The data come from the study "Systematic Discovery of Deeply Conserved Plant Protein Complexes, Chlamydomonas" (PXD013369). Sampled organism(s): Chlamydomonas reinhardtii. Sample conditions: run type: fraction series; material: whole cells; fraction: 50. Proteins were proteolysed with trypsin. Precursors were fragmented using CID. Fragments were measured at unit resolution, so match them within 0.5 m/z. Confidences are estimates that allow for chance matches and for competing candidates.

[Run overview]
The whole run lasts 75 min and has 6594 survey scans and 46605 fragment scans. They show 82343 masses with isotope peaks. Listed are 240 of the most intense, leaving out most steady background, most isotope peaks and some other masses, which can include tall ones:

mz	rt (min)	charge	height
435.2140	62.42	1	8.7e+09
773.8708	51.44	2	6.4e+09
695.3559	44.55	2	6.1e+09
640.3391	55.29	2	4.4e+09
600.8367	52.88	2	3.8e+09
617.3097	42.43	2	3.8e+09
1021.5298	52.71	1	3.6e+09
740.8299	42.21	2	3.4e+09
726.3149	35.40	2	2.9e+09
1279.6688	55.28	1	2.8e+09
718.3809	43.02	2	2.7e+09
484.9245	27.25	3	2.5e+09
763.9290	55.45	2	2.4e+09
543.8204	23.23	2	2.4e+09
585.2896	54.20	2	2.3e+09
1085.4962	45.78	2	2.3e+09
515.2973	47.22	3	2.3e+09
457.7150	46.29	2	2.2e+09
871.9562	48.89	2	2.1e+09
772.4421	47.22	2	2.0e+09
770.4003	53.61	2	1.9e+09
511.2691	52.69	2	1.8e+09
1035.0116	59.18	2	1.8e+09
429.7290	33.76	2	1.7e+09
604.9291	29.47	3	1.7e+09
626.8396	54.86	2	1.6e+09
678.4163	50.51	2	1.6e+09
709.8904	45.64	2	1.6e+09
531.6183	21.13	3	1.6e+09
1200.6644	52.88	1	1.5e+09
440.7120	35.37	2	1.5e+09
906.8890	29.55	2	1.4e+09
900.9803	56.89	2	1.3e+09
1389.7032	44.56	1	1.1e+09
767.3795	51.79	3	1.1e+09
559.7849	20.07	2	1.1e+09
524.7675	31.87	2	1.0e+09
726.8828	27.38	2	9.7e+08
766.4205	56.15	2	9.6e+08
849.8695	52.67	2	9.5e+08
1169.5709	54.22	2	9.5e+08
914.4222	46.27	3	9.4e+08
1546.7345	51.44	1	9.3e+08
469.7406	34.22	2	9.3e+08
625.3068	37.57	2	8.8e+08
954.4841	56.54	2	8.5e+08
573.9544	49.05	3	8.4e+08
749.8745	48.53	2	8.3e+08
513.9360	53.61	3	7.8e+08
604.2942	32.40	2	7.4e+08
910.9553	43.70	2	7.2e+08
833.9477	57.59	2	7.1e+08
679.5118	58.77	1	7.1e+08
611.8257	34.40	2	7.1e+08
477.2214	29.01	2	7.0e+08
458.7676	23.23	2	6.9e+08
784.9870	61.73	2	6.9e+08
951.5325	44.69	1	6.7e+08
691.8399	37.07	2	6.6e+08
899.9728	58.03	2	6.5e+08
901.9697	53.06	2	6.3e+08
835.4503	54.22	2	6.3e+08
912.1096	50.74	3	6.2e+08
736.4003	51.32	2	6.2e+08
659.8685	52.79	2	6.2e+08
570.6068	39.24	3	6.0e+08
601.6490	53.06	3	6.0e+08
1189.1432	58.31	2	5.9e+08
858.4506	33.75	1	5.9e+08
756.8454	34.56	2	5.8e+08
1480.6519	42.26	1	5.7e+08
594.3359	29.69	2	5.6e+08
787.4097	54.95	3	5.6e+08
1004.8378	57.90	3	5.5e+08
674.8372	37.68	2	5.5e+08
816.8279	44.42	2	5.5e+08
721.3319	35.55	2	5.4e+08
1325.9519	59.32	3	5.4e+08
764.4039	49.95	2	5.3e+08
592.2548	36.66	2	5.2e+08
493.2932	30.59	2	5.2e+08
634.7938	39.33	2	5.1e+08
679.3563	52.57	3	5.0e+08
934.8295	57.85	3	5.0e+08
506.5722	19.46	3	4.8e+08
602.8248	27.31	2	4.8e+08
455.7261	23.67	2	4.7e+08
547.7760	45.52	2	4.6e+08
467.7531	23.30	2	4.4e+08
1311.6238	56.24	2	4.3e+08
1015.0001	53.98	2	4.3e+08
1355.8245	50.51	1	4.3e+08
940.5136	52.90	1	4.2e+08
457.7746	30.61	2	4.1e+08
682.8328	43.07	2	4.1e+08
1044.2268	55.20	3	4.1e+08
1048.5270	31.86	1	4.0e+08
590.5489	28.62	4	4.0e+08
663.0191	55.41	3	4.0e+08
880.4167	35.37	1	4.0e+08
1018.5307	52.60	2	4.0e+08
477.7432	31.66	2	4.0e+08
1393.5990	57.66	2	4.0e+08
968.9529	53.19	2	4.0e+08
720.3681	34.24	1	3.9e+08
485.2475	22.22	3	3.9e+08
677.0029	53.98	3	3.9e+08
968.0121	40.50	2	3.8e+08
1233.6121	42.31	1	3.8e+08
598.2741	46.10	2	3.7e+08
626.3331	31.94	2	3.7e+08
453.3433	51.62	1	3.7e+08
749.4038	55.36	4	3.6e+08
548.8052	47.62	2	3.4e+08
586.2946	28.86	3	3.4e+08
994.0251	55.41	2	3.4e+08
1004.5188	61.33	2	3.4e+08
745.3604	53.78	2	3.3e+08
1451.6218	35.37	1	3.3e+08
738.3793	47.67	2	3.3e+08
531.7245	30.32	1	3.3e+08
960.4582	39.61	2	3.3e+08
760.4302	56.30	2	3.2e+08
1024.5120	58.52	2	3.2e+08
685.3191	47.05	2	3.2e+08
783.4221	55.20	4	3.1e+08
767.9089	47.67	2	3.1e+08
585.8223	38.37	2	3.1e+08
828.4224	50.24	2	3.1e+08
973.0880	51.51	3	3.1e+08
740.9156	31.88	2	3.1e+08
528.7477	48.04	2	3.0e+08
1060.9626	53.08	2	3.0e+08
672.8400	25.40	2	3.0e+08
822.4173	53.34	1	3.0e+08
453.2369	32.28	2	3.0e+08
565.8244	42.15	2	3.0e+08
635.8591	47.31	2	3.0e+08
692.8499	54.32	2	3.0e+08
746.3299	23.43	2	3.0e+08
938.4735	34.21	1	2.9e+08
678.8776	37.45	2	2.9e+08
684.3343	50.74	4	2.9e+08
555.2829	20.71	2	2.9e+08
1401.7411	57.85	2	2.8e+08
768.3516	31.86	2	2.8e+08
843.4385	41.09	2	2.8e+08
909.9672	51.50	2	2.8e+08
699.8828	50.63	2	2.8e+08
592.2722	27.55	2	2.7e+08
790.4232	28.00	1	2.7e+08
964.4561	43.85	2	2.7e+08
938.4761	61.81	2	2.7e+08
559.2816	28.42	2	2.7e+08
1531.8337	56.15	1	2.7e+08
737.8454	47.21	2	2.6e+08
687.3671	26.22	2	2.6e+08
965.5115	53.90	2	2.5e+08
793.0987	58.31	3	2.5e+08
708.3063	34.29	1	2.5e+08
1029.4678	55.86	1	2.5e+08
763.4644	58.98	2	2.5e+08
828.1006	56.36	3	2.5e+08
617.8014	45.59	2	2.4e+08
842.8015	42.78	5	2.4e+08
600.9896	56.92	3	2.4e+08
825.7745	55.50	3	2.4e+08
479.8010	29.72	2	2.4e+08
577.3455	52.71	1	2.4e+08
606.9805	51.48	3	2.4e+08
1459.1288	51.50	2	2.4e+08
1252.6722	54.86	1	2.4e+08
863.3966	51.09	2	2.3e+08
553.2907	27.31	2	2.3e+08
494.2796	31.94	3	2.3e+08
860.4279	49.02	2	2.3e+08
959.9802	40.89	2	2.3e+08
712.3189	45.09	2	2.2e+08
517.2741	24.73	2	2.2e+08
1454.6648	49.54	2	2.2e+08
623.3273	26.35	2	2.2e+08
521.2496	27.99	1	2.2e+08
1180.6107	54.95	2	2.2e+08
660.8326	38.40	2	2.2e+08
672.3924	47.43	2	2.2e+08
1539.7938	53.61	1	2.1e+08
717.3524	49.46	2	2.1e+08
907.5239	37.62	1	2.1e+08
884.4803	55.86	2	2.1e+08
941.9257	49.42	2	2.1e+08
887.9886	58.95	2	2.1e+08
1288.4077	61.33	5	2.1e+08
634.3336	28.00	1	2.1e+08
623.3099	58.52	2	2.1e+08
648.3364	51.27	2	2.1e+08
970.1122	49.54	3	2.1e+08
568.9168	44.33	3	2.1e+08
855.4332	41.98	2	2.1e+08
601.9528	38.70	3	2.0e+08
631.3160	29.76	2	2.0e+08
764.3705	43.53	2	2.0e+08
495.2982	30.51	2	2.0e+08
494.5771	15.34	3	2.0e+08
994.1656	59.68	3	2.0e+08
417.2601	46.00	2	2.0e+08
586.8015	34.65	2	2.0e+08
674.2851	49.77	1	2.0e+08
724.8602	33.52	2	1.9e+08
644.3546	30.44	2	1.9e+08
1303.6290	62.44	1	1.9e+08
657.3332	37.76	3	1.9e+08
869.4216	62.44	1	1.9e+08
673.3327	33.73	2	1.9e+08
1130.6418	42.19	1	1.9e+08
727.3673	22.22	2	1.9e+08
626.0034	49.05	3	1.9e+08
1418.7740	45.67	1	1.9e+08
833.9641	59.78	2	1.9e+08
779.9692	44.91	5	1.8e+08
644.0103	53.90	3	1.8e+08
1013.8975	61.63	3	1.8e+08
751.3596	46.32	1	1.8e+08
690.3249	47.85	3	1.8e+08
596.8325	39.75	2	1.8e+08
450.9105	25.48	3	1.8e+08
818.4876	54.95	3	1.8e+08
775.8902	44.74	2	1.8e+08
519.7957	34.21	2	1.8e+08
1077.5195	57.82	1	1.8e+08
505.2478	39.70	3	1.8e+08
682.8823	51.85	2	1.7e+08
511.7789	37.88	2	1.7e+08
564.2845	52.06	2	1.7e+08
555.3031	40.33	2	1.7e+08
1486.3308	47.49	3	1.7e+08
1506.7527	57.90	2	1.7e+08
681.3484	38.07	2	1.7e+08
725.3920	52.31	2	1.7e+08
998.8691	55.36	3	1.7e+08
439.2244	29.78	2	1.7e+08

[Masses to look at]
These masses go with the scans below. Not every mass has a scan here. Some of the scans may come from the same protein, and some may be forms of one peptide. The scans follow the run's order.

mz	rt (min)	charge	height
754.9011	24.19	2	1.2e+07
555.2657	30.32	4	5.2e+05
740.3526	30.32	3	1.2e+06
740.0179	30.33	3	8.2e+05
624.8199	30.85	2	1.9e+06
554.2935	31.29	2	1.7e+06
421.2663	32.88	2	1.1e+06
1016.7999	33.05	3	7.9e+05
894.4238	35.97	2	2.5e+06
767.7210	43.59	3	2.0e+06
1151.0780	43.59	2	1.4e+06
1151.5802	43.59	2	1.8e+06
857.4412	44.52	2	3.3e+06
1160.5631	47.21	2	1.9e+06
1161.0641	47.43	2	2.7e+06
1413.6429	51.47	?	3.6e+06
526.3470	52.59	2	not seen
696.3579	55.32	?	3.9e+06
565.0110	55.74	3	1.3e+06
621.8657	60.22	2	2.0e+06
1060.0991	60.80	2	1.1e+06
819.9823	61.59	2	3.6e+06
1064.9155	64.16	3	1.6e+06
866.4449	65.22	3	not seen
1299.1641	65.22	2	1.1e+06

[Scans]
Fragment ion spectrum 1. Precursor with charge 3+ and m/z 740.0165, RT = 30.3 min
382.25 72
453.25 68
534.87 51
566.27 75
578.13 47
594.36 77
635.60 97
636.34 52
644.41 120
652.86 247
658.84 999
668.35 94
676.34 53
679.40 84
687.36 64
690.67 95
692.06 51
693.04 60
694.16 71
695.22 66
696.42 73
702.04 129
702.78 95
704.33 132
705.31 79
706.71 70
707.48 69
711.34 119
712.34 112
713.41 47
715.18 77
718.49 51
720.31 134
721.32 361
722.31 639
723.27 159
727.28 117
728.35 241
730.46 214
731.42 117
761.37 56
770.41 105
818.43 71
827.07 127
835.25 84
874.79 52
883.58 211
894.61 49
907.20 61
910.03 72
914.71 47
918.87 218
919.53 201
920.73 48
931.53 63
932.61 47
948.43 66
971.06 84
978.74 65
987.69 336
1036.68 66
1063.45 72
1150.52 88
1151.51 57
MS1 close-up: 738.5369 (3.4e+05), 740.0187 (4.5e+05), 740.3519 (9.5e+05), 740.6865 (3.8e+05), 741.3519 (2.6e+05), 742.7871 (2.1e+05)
Peak labels:
382.25	b3
453.25	b4
534.87	b9++
566.27	b5
644.41	y11++
658.84	y17+++
679.40	b6
702.04	y12++
720.31	y6
770.41	y13++
827.07	y14++
835.25	y7
883.58	y15++
918.87	y16++
931.53	b8
932.61	b8 M+1
948.43	y8
971.06	b17++
987.69	y17++
1036.68	b18++
1063.45	y9
1150.52	y10
1151.51	y10 M+1
Ranking:
1. LMHALIHDHSDLDNAEQMK: 99%
Source protein: Proteasome activator Blm10 mid region domain-containing protein (CHLRE_14g628702v5, A0A2K3CYI3)

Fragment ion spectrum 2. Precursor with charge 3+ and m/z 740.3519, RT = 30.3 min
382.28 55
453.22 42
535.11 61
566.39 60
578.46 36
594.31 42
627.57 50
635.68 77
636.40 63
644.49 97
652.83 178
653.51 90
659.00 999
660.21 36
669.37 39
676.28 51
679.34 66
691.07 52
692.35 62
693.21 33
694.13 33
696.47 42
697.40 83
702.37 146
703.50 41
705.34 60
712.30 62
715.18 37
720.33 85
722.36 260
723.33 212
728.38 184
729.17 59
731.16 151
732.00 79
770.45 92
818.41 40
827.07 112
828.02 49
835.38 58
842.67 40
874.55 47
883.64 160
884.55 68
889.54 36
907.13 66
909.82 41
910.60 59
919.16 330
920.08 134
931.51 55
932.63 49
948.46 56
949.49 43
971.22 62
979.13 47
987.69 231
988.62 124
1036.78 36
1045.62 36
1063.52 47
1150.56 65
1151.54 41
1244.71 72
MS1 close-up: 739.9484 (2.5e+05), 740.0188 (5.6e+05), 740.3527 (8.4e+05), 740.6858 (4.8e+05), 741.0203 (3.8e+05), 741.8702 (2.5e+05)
Peak labels:
382.28	b3
453.22	b4
566.39	b5
578.46	b10++
644.49	y11++
652.83	y17-H2O+++
659.00	y17+++
679.34	b6
692.35	b12++
720.33	y6
770.45	y13++
827.07	y14++
835.38	y7
883.64	y15++
907.13	b16++
919.16	y16++
948.46	y8
949.49	y8 M+1
987.69	y17++
1063.52	y9
1150.56	y10
1151.54	y10 M+1
Ranking:
1. LMHALIHDHSDLDNAEQMK isolated at M+1: 99%
Source protein: Proteasome activator Blm10 mid region domain-containing protein (CHLRE_14g628702v5, A0A2K3CYI3)

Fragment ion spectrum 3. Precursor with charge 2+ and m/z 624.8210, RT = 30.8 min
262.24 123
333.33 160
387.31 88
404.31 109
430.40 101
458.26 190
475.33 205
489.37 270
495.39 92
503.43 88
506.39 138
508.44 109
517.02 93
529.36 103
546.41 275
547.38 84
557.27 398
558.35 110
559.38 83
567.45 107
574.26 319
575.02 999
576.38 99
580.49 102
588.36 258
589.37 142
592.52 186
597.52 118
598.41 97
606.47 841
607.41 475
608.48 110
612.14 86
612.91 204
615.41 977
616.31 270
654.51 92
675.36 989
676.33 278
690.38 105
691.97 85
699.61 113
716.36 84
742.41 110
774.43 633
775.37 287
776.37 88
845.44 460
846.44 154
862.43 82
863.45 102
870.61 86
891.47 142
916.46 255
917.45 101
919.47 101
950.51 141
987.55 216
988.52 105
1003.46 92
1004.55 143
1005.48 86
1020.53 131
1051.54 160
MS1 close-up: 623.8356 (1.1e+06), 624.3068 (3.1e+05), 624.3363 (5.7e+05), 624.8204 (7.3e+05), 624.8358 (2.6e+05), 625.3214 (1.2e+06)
Peak labels:
262.24	b2
404.31	b4
458.26	b5-NH3
475.33	b5
489.37	y4
557.27	b6-NH3
558.35	b6-NH3 M+1
574.26	b6
588.36	y5
615.41	precursor-H2O++
675.36	y6
676.33	y6 M+1
742.41	b8-H2O
774.43	y7
775.37	y7 M+1
845.44	y8
846.44	y8 M+1
916.46	y9
917.45	y9 M+1
987.55	y10
988.52	y10 M+1
1003.46	b10
Ranking:
1. FNAAAVSVQDAR: 99%
Source protein: Proteasome activator Blm10 mid region domain-containing protein (CHLRE_14g628702v5, A0A2K3CYI3)

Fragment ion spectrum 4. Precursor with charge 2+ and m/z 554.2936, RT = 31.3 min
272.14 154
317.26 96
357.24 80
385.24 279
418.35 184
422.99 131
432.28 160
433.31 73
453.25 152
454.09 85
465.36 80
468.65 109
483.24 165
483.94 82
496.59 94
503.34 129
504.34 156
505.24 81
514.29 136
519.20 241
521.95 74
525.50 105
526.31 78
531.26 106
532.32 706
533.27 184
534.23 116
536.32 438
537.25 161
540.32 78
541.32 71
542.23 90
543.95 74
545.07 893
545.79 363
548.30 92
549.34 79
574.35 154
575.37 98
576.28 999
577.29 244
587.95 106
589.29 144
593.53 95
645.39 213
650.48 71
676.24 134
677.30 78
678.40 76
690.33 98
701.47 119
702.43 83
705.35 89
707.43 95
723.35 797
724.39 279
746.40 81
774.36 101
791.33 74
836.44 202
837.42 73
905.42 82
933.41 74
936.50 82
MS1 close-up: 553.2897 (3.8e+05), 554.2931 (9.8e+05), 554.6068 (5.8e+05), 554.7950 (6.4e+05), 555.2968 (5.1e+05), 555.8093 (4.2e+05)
Peak labels:
272.14	b3
317.26	y3
357.24	a4
385.24	b4
418.35	y4
483.24	y9++
514.29	b5-H2O
519.20	y5
532.32	b5
533.27	b5 M+1
545.07	precursor-H2O++
576.28	y6
577.29	y6 M+1
589.29	b6
690.33	b7
705.35	y7-H2O
723.35	y7
724.39	y7 M+1
791.33	b8
836.44	y8
837.42	y8 M+1
933.41	b10
Ranking:
1. AAELFGTTAAR: 99%
Source protein: Proteasome activator Blm10 mid region domain-containing protein (CHLRE_14g628702v5, A0A2K3CYI3)

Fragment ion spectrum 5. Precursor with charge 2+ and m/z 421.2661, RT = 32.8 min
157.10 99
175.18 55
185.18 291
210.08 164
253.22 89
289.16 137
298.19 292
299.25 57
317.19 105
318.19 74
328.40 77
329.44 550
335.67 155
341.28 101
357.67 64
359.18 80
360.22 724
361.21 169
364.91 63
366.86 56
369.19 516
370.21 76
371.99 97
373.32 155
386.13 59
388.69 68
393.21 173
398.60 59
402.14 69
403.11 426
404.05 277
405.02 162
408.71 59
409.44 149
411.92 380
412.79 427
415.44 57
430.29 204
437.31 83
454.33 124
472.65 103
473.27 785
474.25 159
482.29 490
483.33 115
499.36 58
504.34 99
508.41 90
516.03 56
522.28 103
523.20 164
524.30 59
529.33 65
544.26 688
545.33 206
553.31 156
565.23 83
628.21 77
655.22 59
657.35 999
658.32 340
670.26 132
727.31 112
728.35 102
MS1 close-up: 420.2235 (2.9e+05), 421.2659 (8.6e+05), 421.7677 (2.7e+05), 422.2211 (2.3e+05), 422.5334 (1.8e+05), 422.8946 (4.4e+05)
Peak labels:
157.10	a2 or y1-H2O
175.18	y1
185.18	b2
289.16	y2
298.19	b3
329.44	y6++
360.22	y3
361.21	y3 M+1
364.91	y7++
369.19	b4
370.21	b4 M+1
411.92	precursor-H2O++
454.33	a5
473.27	y4
474.25	y4 M+1
482.29	b5
483.33	b5 M+1
544.26	y5
545.33	y5 M+1
553.31	b6
657.35	y6
658.32	y6 M+1
728.35	y7
Ranking:
1. LALALANR: 99%
Source protein: Proteasome activator Blm10 mid region domain-containing protein (CHLRE_14g628702v5, A0A2K3CYI3)

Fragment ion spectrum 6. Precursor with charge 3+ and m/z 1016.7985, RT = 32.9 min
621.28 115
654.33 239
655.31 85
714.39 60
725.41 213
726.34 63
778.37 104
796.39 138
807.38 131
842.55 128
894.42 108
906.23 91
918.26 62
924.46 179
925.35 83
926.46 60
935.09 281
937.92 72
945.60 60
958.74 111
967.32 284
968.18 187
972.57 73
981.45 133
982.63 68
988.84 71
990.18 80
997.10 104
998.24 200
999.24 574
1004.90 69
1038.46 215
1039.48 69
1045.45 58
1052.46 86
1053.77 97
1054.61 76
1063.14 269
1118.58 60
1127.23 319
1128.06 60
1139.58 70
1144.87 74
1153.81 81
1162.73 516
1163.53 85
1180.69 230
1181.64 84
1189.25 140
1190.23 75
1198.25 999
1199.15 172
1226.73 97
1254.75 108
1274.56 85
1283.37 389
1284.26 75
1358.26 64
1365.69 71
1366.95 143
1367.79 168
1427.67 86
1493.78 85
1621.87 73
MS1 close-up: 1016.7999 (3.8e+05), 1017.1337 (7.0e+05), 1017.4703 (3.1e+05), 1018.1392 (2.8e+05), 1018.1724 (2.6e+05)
Peak labels:
621.28	y7
654.33	b7
655.31	b7 M+1
714.39	y17++
725.41	b8
726.34	b8 M+1
778.37	y18++ or b9-H2O
796.39	b9
807.38	y9
842.55	y19++
894.42	y10
924.46	b10
925.35	b10 M+1
935.09	y21++
981.45	y11
982.63	y11 M+1
997.10	b21-H2O++
999.24	y22++
1038.46	y12
1039.48	y12 M+1
1052.46	b11
1063.14	y23++
1127.23	y24++
1139.58	y13
1162.73	y25++
1180.69	b12
1181.64	b12 M+1
1189.25	y26-H2O++
1198.25	y26++
1254.75	y27++
1283.37	y28++
1358.26	y30-H2O++
1365.69	b14
1427.67	y17
1493.78	b15
1621.87	b16
Ranking:
1. SLDPAGLAAQQQGQQQGGSSTGSSGEGGSSSAR: 99%
Source protein: Proteasome activator Blm10 mid region domain-containing protein (CHLRE_14g628702v5, A0A2K3CYI3)

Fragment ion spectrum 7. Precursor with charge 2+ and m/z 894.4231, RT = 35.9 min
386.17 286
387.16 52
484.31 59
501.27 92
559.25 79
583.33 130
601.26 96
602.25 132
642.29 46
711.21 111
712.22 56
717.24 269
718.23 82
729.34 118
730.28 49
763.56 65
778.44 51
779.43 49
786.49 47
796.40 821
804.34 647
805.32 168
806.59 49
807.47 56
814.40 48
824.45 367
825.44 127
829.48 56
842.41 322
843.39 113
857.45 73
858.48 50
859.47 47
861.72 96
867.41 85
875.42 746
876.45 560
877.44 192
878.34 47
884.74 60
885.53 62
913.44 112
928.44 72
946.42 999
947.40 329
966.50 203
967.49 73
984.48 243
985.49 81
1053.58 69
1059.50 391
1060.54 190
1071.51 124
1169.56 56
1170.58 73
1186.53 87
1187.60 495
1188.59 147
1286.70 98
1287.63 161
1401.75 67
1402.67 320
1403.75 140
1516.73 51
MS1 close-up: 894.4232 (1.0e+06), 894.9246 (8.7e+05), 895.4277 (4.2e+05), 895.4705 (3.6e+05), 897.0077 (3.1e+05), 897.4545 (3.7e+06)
Peak labels:
386.17	y3
387.16	b4
501.27	y4
583.33	b6-H2O
601.26	b6
602.25	y5
711.21	b7-H2O
717.24	y6
718.23	y6 M+1
729.34	b7
730.28	b7 M+1
804.34	y7
805.32	y7 M+1
814.40	a8
824.45	b8-H2O
842.41	b8
843.39	b8 M+1
857.45	y8-H2O
858.48	y8-H2O M+1
875.42	y8
913.44	b9
928.44	y9-H2O
946.42	y9
947.40	y9 M+1
966.50	b10-H2O
984.48	b10
985.49	b10 M+1
1053.58	b11-H2O
1059.50	y10
1060.54	y10 M+1
1071.51	b11
1170.58	y11-NH3
1186.53	b12
1187.60	y11
1188.59	y11 M+1
1286.70	y12
1287.63	b13
1401.75	y13
1402.67	b14
1403.75	b14 M+1
1516.73	y14
Ranking:
1. ATVDDVQIAASDTDPNR: 99%
Source protein: Proteasome activator Blm10 mid region domain-containing protein (CHLRE_14g628702v5, A0A2K3CYI3)

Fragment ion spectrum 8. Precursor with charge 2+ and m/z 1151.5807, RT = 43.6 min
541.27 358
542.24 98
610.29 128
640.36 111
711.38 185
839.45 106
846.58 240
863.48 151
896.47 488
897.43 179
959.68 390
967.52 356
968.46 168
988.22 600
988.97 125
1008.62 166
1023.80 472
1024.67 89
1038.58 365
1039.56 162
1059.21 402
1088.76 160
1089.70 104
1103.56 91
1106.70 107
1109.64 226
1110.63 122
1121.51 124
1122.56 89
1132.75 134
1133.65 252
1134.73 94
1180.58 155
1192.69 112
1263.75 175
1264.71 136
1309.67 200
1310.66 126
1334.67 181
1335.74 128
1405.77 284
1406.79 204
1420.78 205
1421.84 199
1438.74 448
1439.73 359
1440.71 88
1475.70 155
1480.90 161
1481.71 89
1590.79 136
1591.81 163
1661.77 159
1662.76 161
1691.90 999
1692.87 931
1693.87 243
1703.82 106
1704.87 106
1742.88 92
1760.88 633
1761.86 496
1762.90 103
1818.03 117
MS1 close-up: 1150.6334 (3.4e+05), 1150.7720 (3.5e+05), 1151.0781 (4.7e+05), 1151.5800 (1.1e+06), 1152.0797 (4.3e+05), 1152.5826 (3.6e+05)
Peak labels:
541.27	y5
542.24	y5 M+1
610.29	b7
640.36	y6
711.38	y7
839.45	y9
846.58	y19++
863.48	b10
896.47	y10
897.43	y10 M+1
959.68	y21++
967.52	y11
968.46	y11 M+1
988.22	y22++
1023.80	y23++
1038.58	y12
1039.56	y12 M+1
1059.21	y24++
1103.56	b12-H2O
1109.64	y13
1110.63	y13 M+1
1121.51	b12
1122.56	b12 M+1
1180.58	y14
1192.69	b13
1263.75	b14
1264.71	b14 M+1
1309.67	y15
1310.66	y15 M+1
1334.67	b15
1335.74	b15 M+1
1405.77	b16
1406.79	b16 M+1
1438.74	y16
1439.73	y16 M+1
1590.79	b19
1591.81	b19 M+1
1661.77	b20
1662.76	b20 M+1
1691.90	y19
1692.87	y19 M+1
1742.88	b21-H2O
1760.88	b21
1761.86	b21 M+1
1818.03	b22
Ranking:
1. IAAAGPEPGVEEAAAAGGAAVGPDPR isolated at M+1: 99%
Source protein: Proteasome activator Blm10 mid region domain-containing protein (CHLRE_14g628702v5, A0A2K3CYI3)

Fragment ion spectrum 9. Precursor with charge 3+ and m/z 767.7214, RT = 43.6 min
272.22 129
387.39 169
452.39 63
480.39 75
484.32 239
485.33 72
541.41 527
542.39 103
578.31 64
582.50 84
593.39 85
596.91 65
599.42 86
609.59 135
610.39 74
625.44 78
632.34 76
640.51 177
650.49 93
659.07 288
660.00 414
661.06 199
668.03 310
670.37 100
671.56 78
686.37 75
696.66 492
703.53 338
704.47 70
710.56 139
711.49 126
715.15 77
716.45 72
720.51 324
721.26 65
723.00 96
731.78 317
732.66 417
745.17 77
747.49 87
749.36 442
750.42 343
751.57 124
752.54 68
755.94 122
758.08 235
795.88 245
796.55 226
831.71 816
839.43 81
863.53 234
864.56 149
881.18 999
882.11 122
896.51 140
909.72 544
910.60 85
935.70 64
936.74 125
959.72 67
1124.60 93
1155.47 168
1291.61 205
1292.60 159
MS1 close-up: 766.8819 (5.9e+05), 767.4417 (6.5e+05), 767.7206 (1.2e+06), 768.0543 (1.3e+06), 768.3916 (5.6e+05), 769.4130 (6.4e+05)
Peak labels:
272.22	y2
387.39	y3
484.32	y4
485.33	y4 M+1
541.41	y5
542.39	y5 M+1
596.91	b13++
632.34	b14++
640.51	y6
659.07	b15-H2O++
668.03	b15++
703.53	b16++
711.49	y7
723.00	b17-H2O++
731.78	b17++
795.88	b19++
831.71	b20++
839.43	y9
863.53	b10
864.56	b10 M+1
881.18	b21++
896.51	y10
909.72	b22++
959.72	y21++
Ranking:
1. IAAAGPEPGVEEAAAAGGAAVGPDPR: 90%
Source protein: Proteasome activator Blm10 mid region domain-containing protein (CHLRE_14g628702v5, A0A2K3CYI3)

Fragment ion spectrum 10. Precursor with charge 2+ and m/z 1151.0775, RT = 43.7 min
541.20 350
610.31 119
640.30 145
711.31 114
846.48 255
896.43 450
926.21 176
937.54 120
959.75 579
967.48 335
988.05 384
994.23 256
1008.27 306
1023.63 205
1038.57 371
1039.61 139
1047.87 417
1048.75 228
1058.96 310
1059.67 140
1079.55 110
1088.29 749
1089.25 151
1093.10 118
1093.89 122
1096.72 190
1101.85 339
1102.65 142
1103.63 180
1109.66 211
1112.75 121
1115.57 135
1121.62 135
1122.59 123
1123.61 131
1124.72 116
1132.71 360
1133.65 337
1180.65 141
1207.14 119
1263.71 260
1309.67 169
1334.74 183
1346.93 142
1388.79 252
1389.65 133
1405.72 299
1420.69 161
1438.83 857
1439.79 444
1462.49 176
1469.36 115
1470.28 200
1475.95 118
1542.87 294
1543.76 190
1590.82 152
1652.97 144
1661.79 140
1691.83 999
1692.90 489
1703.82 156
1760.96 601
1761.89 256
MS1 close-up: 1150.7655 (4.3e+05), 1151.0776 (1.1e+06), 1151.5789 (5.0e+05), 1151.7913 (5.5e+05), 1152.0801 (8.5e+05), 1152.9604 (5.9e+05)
Same neutral mass as scan 9, in a different charge state and at about the same time. The peaks in common include scan 9's y5, y6, y7, y10 and y21++.
Peak labels:
541.20	y5
610.31	b7
640.30	y6
711.31	y7
846.48	y19++ or b10-NH3
896.43	y10
959.75	y21++
967.48	y11
988.05	y22++
1023.63	y23++
1038.57	y12
1039.61	y12 M+1
1058.96	y24++
1103.63	b12-H2O
1109.66	y13
1121.62	b12
1180.65	y14
1263.71	b14
1309.67	y15
1334.74	b15
1405.72	b16
1420.69	y16-H2O
1438.83	y16
1439.79	y16 M+1
1590.82	b19
1661.79	b20
1691.83	y19
1692.90	y19 M+1
1760.96	b21
1761.89	b21 M+1
Ranking:
1. IAAAGPEPGVEEAAAAGGAAVGPDPR: 99%
Source protein: Proteasome activator Blm10 mid region domain-containing protein (CHLRE_14g628702v5, A0A2K3CYI3)

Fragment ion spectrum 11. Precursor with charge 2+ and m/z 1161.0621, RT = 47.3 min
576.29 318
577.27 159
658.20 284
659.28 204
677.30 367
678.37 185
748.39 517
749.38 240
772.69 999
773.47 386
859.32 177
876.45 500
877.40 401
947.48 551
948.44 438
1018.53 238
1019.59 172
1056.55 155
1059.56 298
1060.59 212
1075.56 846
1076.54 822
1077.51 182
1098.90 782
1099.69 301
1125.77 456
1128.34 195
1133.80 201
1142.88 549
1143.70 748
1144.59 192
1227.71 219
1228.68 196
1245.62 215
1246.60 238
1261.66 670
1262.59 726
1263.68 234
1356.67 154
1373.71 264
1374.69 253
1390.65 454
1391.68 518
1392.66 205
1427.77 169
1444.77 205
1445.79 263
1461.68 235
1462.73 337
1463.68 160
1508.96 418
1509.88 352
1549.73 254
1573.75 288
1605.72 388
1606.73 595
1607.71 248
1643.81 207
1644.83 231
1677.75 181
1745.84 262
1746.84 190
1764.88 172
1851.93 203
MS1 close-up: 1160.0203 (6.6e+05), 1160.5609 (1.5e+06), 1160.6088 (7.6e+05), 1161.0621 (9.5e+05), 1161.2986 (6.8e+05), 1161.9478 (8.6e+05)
Peak labels:
576.29	y5
577.27	y5 M+1
677.30	y6
678.37	y6 M+1
748.39	y7
749.38	y7 M+1
859.32	b10 or y8-H2O
1059.56	b12
1060.59	b12 M+1
1076.54	y11
1077.51	y11 M+1
1125.77	y23++
1227.71	b13-H2O
1228.68	b13-H2O M+1
1245.62	b13
1262.59	y12
1263.68	y12 M+1
1373.71	b15
1374.69	b15 M+1
1391.68	y13
1392.66	y13 M+1
1444.77	b16
1462.73	y14
1463.68	y14 M+1
1549.73	y15
1573.75	b17
1606.73	y16
1607.71	y16 M+1
1644.83	b18
1677.75	y17
1745.84	b19
1746.84	b19 M+1
1764.88	y18
1851.93	y19
Ranking:
1. AATLLSSAGSAEWGAAQ(+0.98)ATGSEQR: 85%
2. AATLLSSAGSAEWGAAQATGSEQR isolated at M+1: 5%
Either deamidation, or the instrument picked a heavier isotope.
Source protein: Proteasome activator Blm10 mid region domain-containing protein (CHLRE_14g628702v5, A0A2K3CYI3)

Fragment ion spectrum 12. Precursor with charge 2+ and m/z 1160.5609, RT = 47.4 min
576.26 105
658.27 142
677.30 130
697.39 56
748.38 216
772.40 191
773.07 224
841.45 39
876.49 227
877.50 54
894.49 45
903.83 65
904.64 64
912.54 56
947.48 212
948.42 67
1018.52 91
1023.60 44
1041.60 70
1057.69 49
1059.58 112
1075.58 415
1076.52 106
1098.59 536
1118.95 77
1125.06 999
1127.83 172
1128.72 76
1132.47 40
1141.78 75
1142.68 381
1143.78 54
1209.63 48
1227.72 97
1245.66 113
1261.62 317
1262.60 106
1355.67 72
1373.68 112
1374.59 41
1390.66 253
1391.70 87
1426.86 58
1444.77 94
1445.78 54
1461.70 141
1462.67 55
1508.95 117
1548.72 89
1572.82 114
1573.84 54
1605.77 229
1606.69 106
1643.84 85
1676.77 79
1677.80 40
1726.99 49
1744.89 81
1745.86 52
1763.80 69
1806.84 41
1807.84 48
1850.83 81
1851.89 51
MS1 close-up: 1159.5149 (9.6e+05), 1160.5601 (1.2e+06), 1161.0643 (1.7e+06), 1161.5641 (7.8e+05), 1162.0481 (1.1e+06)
Relative to scan 11, this peptide measures about 1.00 Da lighter. Shared peaks include that scan's b12, b13, b15, b16, y5, y6 and y7.
Peak labels:
576.26	y5
677.30	y6
697.39	b8-H2O
748.38	y7
772.40	b9
841.45	b10-H2O
876.49	y8
877.50	y8 M+1
912.54	b11-H2O
947.48	y9
948.42	y9 M+1
1018.52	y10
1041.60	b12-H2O
1059.58	b12
1075.58	y11
1076.52	y11 M+1
1125.06	y23++
1227.72	b13-H2O
1245.66	b13
1261.62	y12
1262.60	y12 M+1
1355.67	b15-H2O
1373.68	b15
1374.59	b15 M+1
1390.66	y13
1391.70	y13 M+1
1426.86	b16-H2O
1444.77	b16
1445.78	b16 M+1
1461.70	y14
1462.67	y14 M+1
1548.72	y15
1572.82	b17
1573.84	b17 M+1
1605.77	y16
1606.69	y16 M+1
1643.84	b18
1676.77	y17
1677.80	y17 M+1
1726.99	b19-H2O
1744.89	b19
1763.80	y18
1850.83	y19
1851.89	y19 M+1
Ranking:
1. AATLLSSAGSAEWGAAQATGSEQR: 99%
Source protein: Proteasome activator Blm10 mid region domain-containing protein (CHLRE_14g628702v5, A0A2K3CYI3)

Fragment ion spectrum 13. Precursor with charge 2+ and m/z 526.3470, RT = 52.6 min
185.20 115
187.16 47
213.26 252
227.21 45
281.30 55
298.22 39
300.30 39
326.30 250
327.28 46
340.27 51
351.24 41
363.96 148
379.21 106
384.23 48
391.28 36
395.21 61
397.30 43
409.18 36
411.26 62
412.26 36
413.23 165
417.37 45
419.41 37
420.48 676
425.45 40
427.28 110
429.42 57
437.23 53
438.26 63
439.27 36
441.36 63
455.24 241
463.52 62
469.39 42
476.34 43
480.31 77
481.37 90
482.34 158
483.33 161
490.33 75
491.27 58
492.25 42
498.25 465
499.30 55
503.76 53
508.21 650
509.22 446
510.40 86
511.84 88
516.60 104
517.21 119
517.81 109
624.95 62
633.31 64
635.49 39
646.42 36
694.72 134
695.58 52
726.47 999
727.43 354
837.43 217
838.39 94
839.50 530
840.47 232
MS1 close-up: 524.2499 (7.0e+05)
Peak labels:
185.20	a2
213.26	b2
298.22	a3
326.30	b3
363.96	y6++
417.37	y3
420.48	y7++
516.60	y4
517.21	precursor-H2O++
635.49	b6
726.47	y6
727.43	y6 M+1
839.50	y7
840.47	y7 M+1
Ranking:
1. LVLPLVLER: 98%
Source protein: Proteasome activator Blm10 mid region domain-containing protein (CHLRE_14g628702v5, A0A2K3CYI3)

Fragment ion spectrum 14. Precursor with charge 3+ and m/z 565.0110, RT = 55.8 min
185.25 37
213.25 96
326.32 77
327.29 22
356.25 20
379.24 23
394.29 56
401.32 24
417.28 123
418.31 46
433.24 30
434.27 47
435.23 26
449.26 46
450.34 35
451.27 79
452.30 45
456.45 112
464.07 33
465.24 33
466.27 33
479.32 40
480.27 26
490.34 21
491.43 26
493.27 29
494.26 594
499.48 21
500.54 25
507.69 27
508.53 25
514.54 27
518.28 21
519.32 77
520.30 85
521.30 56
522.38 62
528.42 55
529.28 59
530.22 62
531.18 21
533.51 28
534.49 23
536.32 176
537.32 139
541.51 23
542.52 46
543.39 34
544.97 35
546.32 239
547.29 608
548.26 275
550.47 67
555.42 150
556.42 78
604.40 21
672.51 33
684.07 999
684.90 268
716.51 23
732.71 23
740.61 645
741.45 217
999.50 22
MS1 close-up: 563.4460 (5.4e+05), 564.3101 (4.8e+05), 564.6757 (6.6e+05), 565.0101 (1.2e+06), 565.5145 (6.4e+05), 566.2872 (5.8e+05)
Peak labels:
185.25	a2
213.25	b2
326.32	b3
417.28	y3-NH3
418.31	y3-NH3 M+1
434.27	y3
456.45	y11+++
494.26	y12+++
536.32	b9-NH3++ or b9-H2O++
542.52	y9++
544.97	b9++
604.40	y5
684.07	y11++
740.61	y12++
Ranking:
1. LVLPWRPLLAVMQR isolated at M+1: 98%
Source protein: Proteasome activator Blm10 mid region domain-containing protein (CHLRE_14g628702v5, A0A2K3CYI3)

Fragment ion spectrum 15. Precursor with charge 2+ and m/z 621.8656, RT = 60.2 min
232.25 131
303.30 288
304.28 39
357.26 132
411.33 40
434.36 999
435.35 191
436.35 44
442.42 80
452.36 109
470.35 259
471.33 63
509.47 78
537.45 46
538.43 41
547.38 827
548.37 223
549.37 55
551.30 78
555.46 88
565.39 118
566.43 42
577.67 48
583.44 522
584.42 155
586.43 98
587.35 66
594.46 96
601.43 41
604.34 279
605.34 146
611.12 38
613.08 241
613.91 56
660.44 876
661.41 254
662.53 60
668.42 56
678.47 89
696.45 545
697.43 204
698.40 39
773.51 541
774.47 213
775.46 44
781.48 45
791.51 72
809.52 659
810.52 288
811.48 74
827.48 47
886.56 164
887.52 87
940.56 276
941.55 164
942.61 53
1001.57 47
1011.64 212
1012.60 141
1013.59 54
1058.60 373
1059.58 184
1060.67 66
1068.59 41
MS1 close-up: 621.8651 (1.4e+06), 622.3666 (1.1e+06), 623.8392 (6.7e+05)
Peak labels:
232.25	y2
303.30	y3
357.26	b4
434.36	y4
435.35	y4 M+1
442.42	a5
452.36	b5-H2O
470.35	b5
471.33	b5 M+1
547.38	y5
548.37	y5 M+1
565.39	b6-H2O
566.43	b6-H2O M+1
583.44	b6
584.42	b6 M+1
586.43	y11++
613.08	precursor-H2O++
660.44	y6
661.41	y6 M+1
678.47	b7-H2O
696.45	b7
697.43	b7 M+1
773.51	y7
774.47	y7 M+1
791.51	b8-H2O
809.52	b8
810.52	b8 M+1
886.56	y8
887.52	y8 M+1
940.56	b9
941.55	b9 M+1
1001.57	y9
1011.64	b10
1012.60	b10 M+1
1058.60	y10
1059.58	y10 M+1
1068.59	b11
Ranking:
1. ALGDLLLLMAGR: 99%
Source protein: Proteasome activator Blm10 mid region domain-containing protein (CHLRE_14g628702v5, A0A2K3CYI3)

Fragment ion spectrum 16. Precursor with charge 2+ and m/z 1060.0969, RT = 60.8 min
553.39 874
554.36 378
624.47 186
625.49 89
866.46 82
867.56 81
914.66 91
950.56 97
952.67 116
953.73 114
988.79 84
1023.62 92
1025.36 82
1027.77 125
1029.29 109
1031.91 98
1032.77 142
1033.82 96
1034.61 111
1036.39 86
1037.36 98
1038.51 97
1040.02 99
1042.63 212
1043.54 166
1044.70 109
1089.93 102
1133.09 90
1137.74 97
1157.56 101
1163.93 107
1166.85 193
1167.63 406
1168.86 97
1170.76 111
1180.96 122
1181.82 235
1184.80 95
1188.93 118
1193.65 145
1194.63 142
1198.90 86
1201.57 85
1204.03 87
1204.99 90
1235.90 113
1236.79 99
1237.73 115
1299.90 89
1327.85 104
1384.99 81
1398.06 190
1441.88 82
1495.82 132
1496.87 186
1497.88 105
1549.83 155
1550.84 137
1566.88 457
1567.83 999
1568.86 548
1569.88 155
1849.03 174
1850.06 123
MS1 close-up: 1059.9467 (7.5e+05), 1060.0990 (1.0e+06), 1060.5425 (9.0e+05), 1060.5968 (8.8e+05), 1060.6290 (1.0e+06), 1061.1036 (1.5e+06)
Peak labels:
553.39	y5
554.36	y5 M+1
624.47	y6
625.49	y6 M+1
866.46	b9-H2O
952.67	y9
1167.63	b12
1235.90	y12
1236.79	y12 M+1
1237.73	b13-NH3
1495.82	b15
1549.83	b16-NH3
1550.84	b16-NH3 M+1
1566.88	b16
Ranking:
1. DNVLANASVVALSQLAPLAPR: 60%
Source protein: Proteasome activator Blm10 mid region domain-containing protein (CHLRE_14g628702v5, A0A2K3CYI3), if the peptide is right

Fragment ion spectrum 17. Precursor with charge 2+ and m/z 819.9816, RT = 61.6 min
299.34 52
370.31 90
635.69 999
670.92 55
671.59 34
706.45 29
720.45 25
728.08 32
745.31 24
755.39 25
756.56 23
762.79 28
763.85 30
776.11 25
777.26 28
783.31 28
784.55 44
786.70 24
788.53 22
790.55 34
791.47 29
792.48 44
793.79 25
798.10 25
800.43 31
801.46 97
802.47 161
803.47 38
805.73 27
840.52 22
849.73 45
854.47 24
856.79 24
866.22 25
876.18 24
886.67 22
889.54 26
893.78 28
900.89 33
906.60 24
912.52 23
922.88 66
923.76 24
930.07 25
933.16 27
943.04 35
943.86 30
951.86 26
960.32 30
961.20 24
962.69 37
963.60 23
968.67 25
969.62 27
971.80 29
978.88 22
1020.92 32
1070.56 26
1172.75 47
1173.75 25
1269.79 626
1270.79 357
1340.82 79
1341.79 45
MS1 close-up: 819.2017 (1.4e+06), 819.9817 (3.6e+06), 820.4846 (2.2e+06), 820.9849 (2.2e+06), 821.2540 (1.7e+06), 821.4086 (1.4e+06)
Peak labels:
299.34	b3
370.31	b4
635.69	y11++ or y5
790.55	b8
962.69	y8
963.60	y8 M+1
1172.75	y10
1173.75	y10 M+1
1269.79	y11
1270.79	y11 M+1
1340.82	y12
1341.79	y12 M+1
Ranking:
1. ANIAPPLLDVIAYLR: 99%
Source protein: Proteasome activator Blm10 mid region domain-containing protein (CHLRE_14g628702v5, A0A2K3CYI3)

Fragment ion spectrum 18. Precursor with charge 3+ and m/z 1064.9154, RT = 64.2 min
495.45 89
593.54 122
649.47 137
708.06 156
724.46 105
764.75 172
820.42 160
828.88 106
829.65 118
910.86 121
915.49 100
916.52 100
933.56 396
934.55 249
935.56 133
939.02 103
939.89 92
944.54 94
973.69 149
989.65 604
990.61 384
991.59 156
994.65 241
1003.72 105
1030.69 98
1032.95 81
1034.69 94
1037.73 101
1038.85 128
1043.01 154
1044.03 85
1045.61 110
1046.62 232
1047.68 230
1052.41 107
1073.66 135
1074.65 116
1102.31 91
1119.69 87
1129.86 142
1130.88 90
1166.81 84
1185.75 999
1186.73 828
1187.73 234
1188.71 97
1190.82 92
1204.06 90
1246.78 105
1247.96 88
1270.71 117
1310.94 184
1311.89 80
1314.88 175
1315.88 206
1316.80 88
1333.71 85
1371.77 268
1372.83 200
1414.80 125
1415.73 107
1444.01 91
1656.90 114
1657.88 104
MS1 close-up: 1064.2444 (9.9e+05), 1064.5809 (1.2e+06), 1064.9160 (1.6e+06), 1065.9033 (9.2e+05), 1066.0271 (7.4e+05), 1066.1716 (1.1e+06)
Peak labels:
495.45	y8++
593.54	y10++
708.06	b14++
764.75	b15++
820.42	b8
910.86	b17++
915.49	b9-H2O
933.56	b9
934.55	b9 M+1
989.65	y8
990.61	y8 M+1
994.65	b19-H2O++
1003.72	b19++
1030.69	b10
1052.41	b20++
1129.86	y20++
1185.75	y10
1186.73	y10 M+1
1314.88	y11
1315.88	b13
1316.80	b13 M+1
1371.77	y12
1372.83	y12 M+1
1414.80	b14
1415.73	b14 M+1
1656.90	b16
1657.88	b16 M+1
Ranking:
1. QLGMSGVFLPLTAVLEYGEPVPYLQTVLR isolated at M+2: 90%
Source protein: Proteasome activator Blm10 mid region domain-containing protein (CHLRE_14g628702v5, A0A2K3CYI3)

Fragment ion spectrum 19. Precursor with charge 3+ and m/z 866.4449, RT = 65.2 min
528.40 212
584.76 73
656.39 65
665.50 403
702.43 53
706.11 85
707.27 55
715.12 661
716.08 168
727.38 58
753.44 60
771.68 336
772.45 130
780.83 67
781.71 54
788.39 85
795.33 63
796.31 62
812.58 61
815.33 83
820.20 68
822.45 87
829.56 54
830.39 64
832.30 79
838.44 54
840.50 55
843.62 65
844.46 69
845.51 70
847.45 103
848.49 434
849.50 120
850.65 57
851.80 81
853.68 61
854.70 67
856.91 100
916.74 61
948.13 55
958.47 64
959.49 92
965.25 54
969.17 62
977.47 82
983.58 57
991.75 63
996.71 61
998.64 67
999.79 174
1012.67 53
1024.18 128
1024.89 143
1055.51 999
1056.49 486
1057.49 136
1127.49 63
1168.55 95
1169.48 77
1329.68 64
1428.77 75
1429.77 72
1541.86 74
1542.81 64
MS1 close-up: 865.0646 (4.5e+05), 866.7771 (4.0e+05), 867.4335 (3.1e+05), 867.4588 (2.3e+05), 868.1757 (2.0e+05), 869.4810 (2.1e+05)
Peak labels:
528.40	y10++
584.76	y11++
665.50	b13++
706.11	b14-H2O++
715.12	b14++
727.38	b7
771.68	b15++
788.39	y7
820.20	b16++
848.49	b17++
958.47	y9
1055.51	y10
1056.49	y10 M+1
1127.49	b11
1168.55	y11
1169.48	y11 M+1
1329.68	b13
1428.77	b14
1429.77	b14 M+1
1541.86	b15
1542.81	b15 M+1
Ranking:
1. ETAAQLLSEALMAVLPGLDANDEPK isolated at M+1: 90%
Source protein: Proteasome activator Blm10 mid region domain-containing protein (CHLRE_14g628702v5, A0A2K3CYI3)

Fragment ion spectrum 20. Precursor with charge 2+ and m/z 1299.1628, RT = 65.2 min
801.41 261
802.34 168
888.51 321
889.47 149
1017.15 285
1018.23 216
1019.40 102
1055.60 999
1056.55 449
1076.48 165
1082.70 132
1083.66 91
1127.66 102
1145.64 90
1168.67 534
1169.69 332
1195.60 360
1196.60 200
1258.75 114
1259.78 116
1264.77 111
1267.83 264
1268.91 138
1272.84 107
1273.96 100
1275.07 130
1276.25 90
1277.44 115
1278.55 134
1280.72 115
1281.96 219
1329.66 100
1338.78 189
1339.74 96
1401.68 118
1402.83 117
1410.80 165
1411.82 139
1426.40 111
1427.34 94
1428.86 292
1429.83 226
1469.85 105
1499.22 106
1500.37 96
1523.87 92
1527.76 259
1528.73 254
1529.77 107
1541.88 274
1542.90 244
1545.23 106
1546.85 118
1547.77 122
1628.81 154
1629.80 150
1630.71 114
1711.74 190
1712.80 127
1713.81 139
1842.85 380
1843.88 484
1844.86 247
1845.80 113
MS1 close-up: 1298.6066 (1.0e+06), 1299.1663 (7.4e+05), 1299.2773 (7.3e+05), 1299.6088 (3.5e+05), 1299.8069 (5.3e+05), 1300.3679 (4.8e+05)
Peak labels:
1055.60	y10
1056.55	y10 M+1
1127.66	b11
1168.67	y11
1169.69	y11 M+1
1258.75	b12
1267.83	y12
1268.91	y12 M+1
1329.66	b13
1338.78	y13
1339.74	y13 M+1
1410.80	b14-H2O
1428.86	b14
1429.83	b14 M+1
1469.85	y14
1523.87	b15-H2O
1541.88	b15
1542.90	b15 M+1
Ranking:
1. ETAAQLLSEALMAVLPGLDANDEPK isolated at M+1: 60%
Source protein: Proteasome activator Blm10 mid region domain-containing protein (CHLRE_14g628702v5, A0A2K3CYI3), if the peptide is right

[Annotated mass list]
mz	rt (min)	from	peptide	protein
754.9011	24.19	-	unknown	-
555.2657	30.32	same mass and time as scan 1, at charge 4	LMHALIHDHSDLDNAEQMK	Proteasome activator Blm10 mid region domain-containing protein (A0A2K3CYI3)
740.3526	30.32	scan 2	LMHALIHDHSDLDNAEQMK isolated at M+1	Proteasome activator Blm10 mid region domain-containing protein (A0A2K3CYI3)
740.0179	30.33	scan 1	LMHALIHDHSDLDNAEQMK	Proteasome activator Blm10 mid region domain-containing protein (A0A2K3CYI3)
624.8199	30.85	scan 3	FNAAAVSVQDAR	Proteasome activator Blm10 mid region domain-containing protein (A0A2K3CYI3)
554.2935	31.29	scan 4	AAELFGTTAAR	Proteasome activator Blm10 mid region domain-containing protein (A0A2K3CYI3)
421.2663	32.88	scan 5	LALALANR	Proteasome activator Blm10 mid region domain-containing protein (A0A2K3CYI3)
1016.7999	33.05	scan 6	SLDPAGLAAQQQGQQQGGSSTGSSGEGGSSSAR	Proteasome activator Blm10 mid region domain-containing protein (A0A2K3CYI3)
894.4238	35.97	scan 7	ATVDDVQIAASDTDPNR	Proteasome activator Blm10 mid region domain-containing protein (A0A2K3CYI3)
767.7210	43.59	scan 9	IAAAGPEPGVEEAAAAGGAAVGPDPR	Proteasome activator Blm10 mid region domain-containing protein (A0A2K3CYI3)
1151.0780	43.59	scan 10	IAAAGPEPGVEEAAAAGGAAVGPDPR	Proteasome activator Blm10 mid region domain-containing protein (A0A2K3CYI3)
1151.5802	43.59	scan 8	IAAAGPEPGVEEAAAAGGAAVGPDPR isolated at M+1	Proteasome activator Blm10 mid region domain-containing protein (A0A2K3CYI3)
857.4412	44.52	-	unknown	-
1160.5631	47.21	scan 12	AATLLSSAGSAEWGAAQATGSEQR	Proteasome activator Blm10 mid region domain-containing protein (A0A2K3CYI3)
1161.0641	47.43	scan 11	AATLLSSAGSAEWGAAQ(+0.98)ATGSEQR	Proteasome activator Blm10 mid region domain-containing protein (A0A2K3CYI3)
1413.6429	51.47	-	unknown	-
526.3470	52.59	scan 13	LVLPLVLER	Proteasome activator Blm10 mid region domain-containing protein (A0A2K3CYI3)
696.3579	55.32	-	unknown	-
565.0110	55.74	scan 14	LVLPWRPLLAVMQR isolated at M+1	Proteasome activator Blm10 mid region domain-containing protein (A0A2K3CYI3)
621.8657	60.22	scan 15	ALGDLLLLMAGR	Proteasome activator Blm10 mid region domain-containing protein (A0A2K3CYI3)
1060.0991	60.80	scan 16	DNVLANASVVALSQLAPLAPR (uncertain)	Proteasome activator Blm10 mid region domain-containing protein (A0A2K3CYI3), if the peptide is right
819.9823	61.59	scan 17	ANIAPPLLDVIAYLR	Proteasome activator Blm10 mid region domain-containing protein (A0A2K3CYI3)
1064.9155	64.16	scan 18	QLGMSGVFLPLTAVLEYGEPVPYLQTVLR isolated at M+2	Proteasome activator Blm10 mid region domain-containing protein (A0A2K3CYI3)
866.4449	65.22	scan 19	ETAAQLLSEALMAVLPGLDANDEPK isolated at M+1	Proteasome activator Blm10 mid region domain-containing protein (A0A2K3CYI3)
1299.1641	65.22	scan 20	ETAAQLLSEALMAVLPGLDANDEPK isolated at M+1 (uncertain)	Proteasome activator Blm10 mid region domain-containing protein (A0A2K3CYI3), if the peptide is right

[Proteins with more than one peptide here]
- Scans 1, 2, 3, 4, 5, 6, 7, 8, 9, 10, 11, 12, 13, 14, 15, 17, 18 and 19: 14 peptides of Proteasome activator Blm10 mid region domain-containing protein (CHLRE_14g628702v5, A0A2K3CYI3). These scans cover residues 33-49, 120-133, 320-352, 547-555, 618-642, 1199-1222, 1470-1481, 1573-1598, 1622-1650, 1696-1714, 2076-2090, 2193-2212 and 2535-2545 of its 2676 residues. Scans 16 and 20 may belong here too.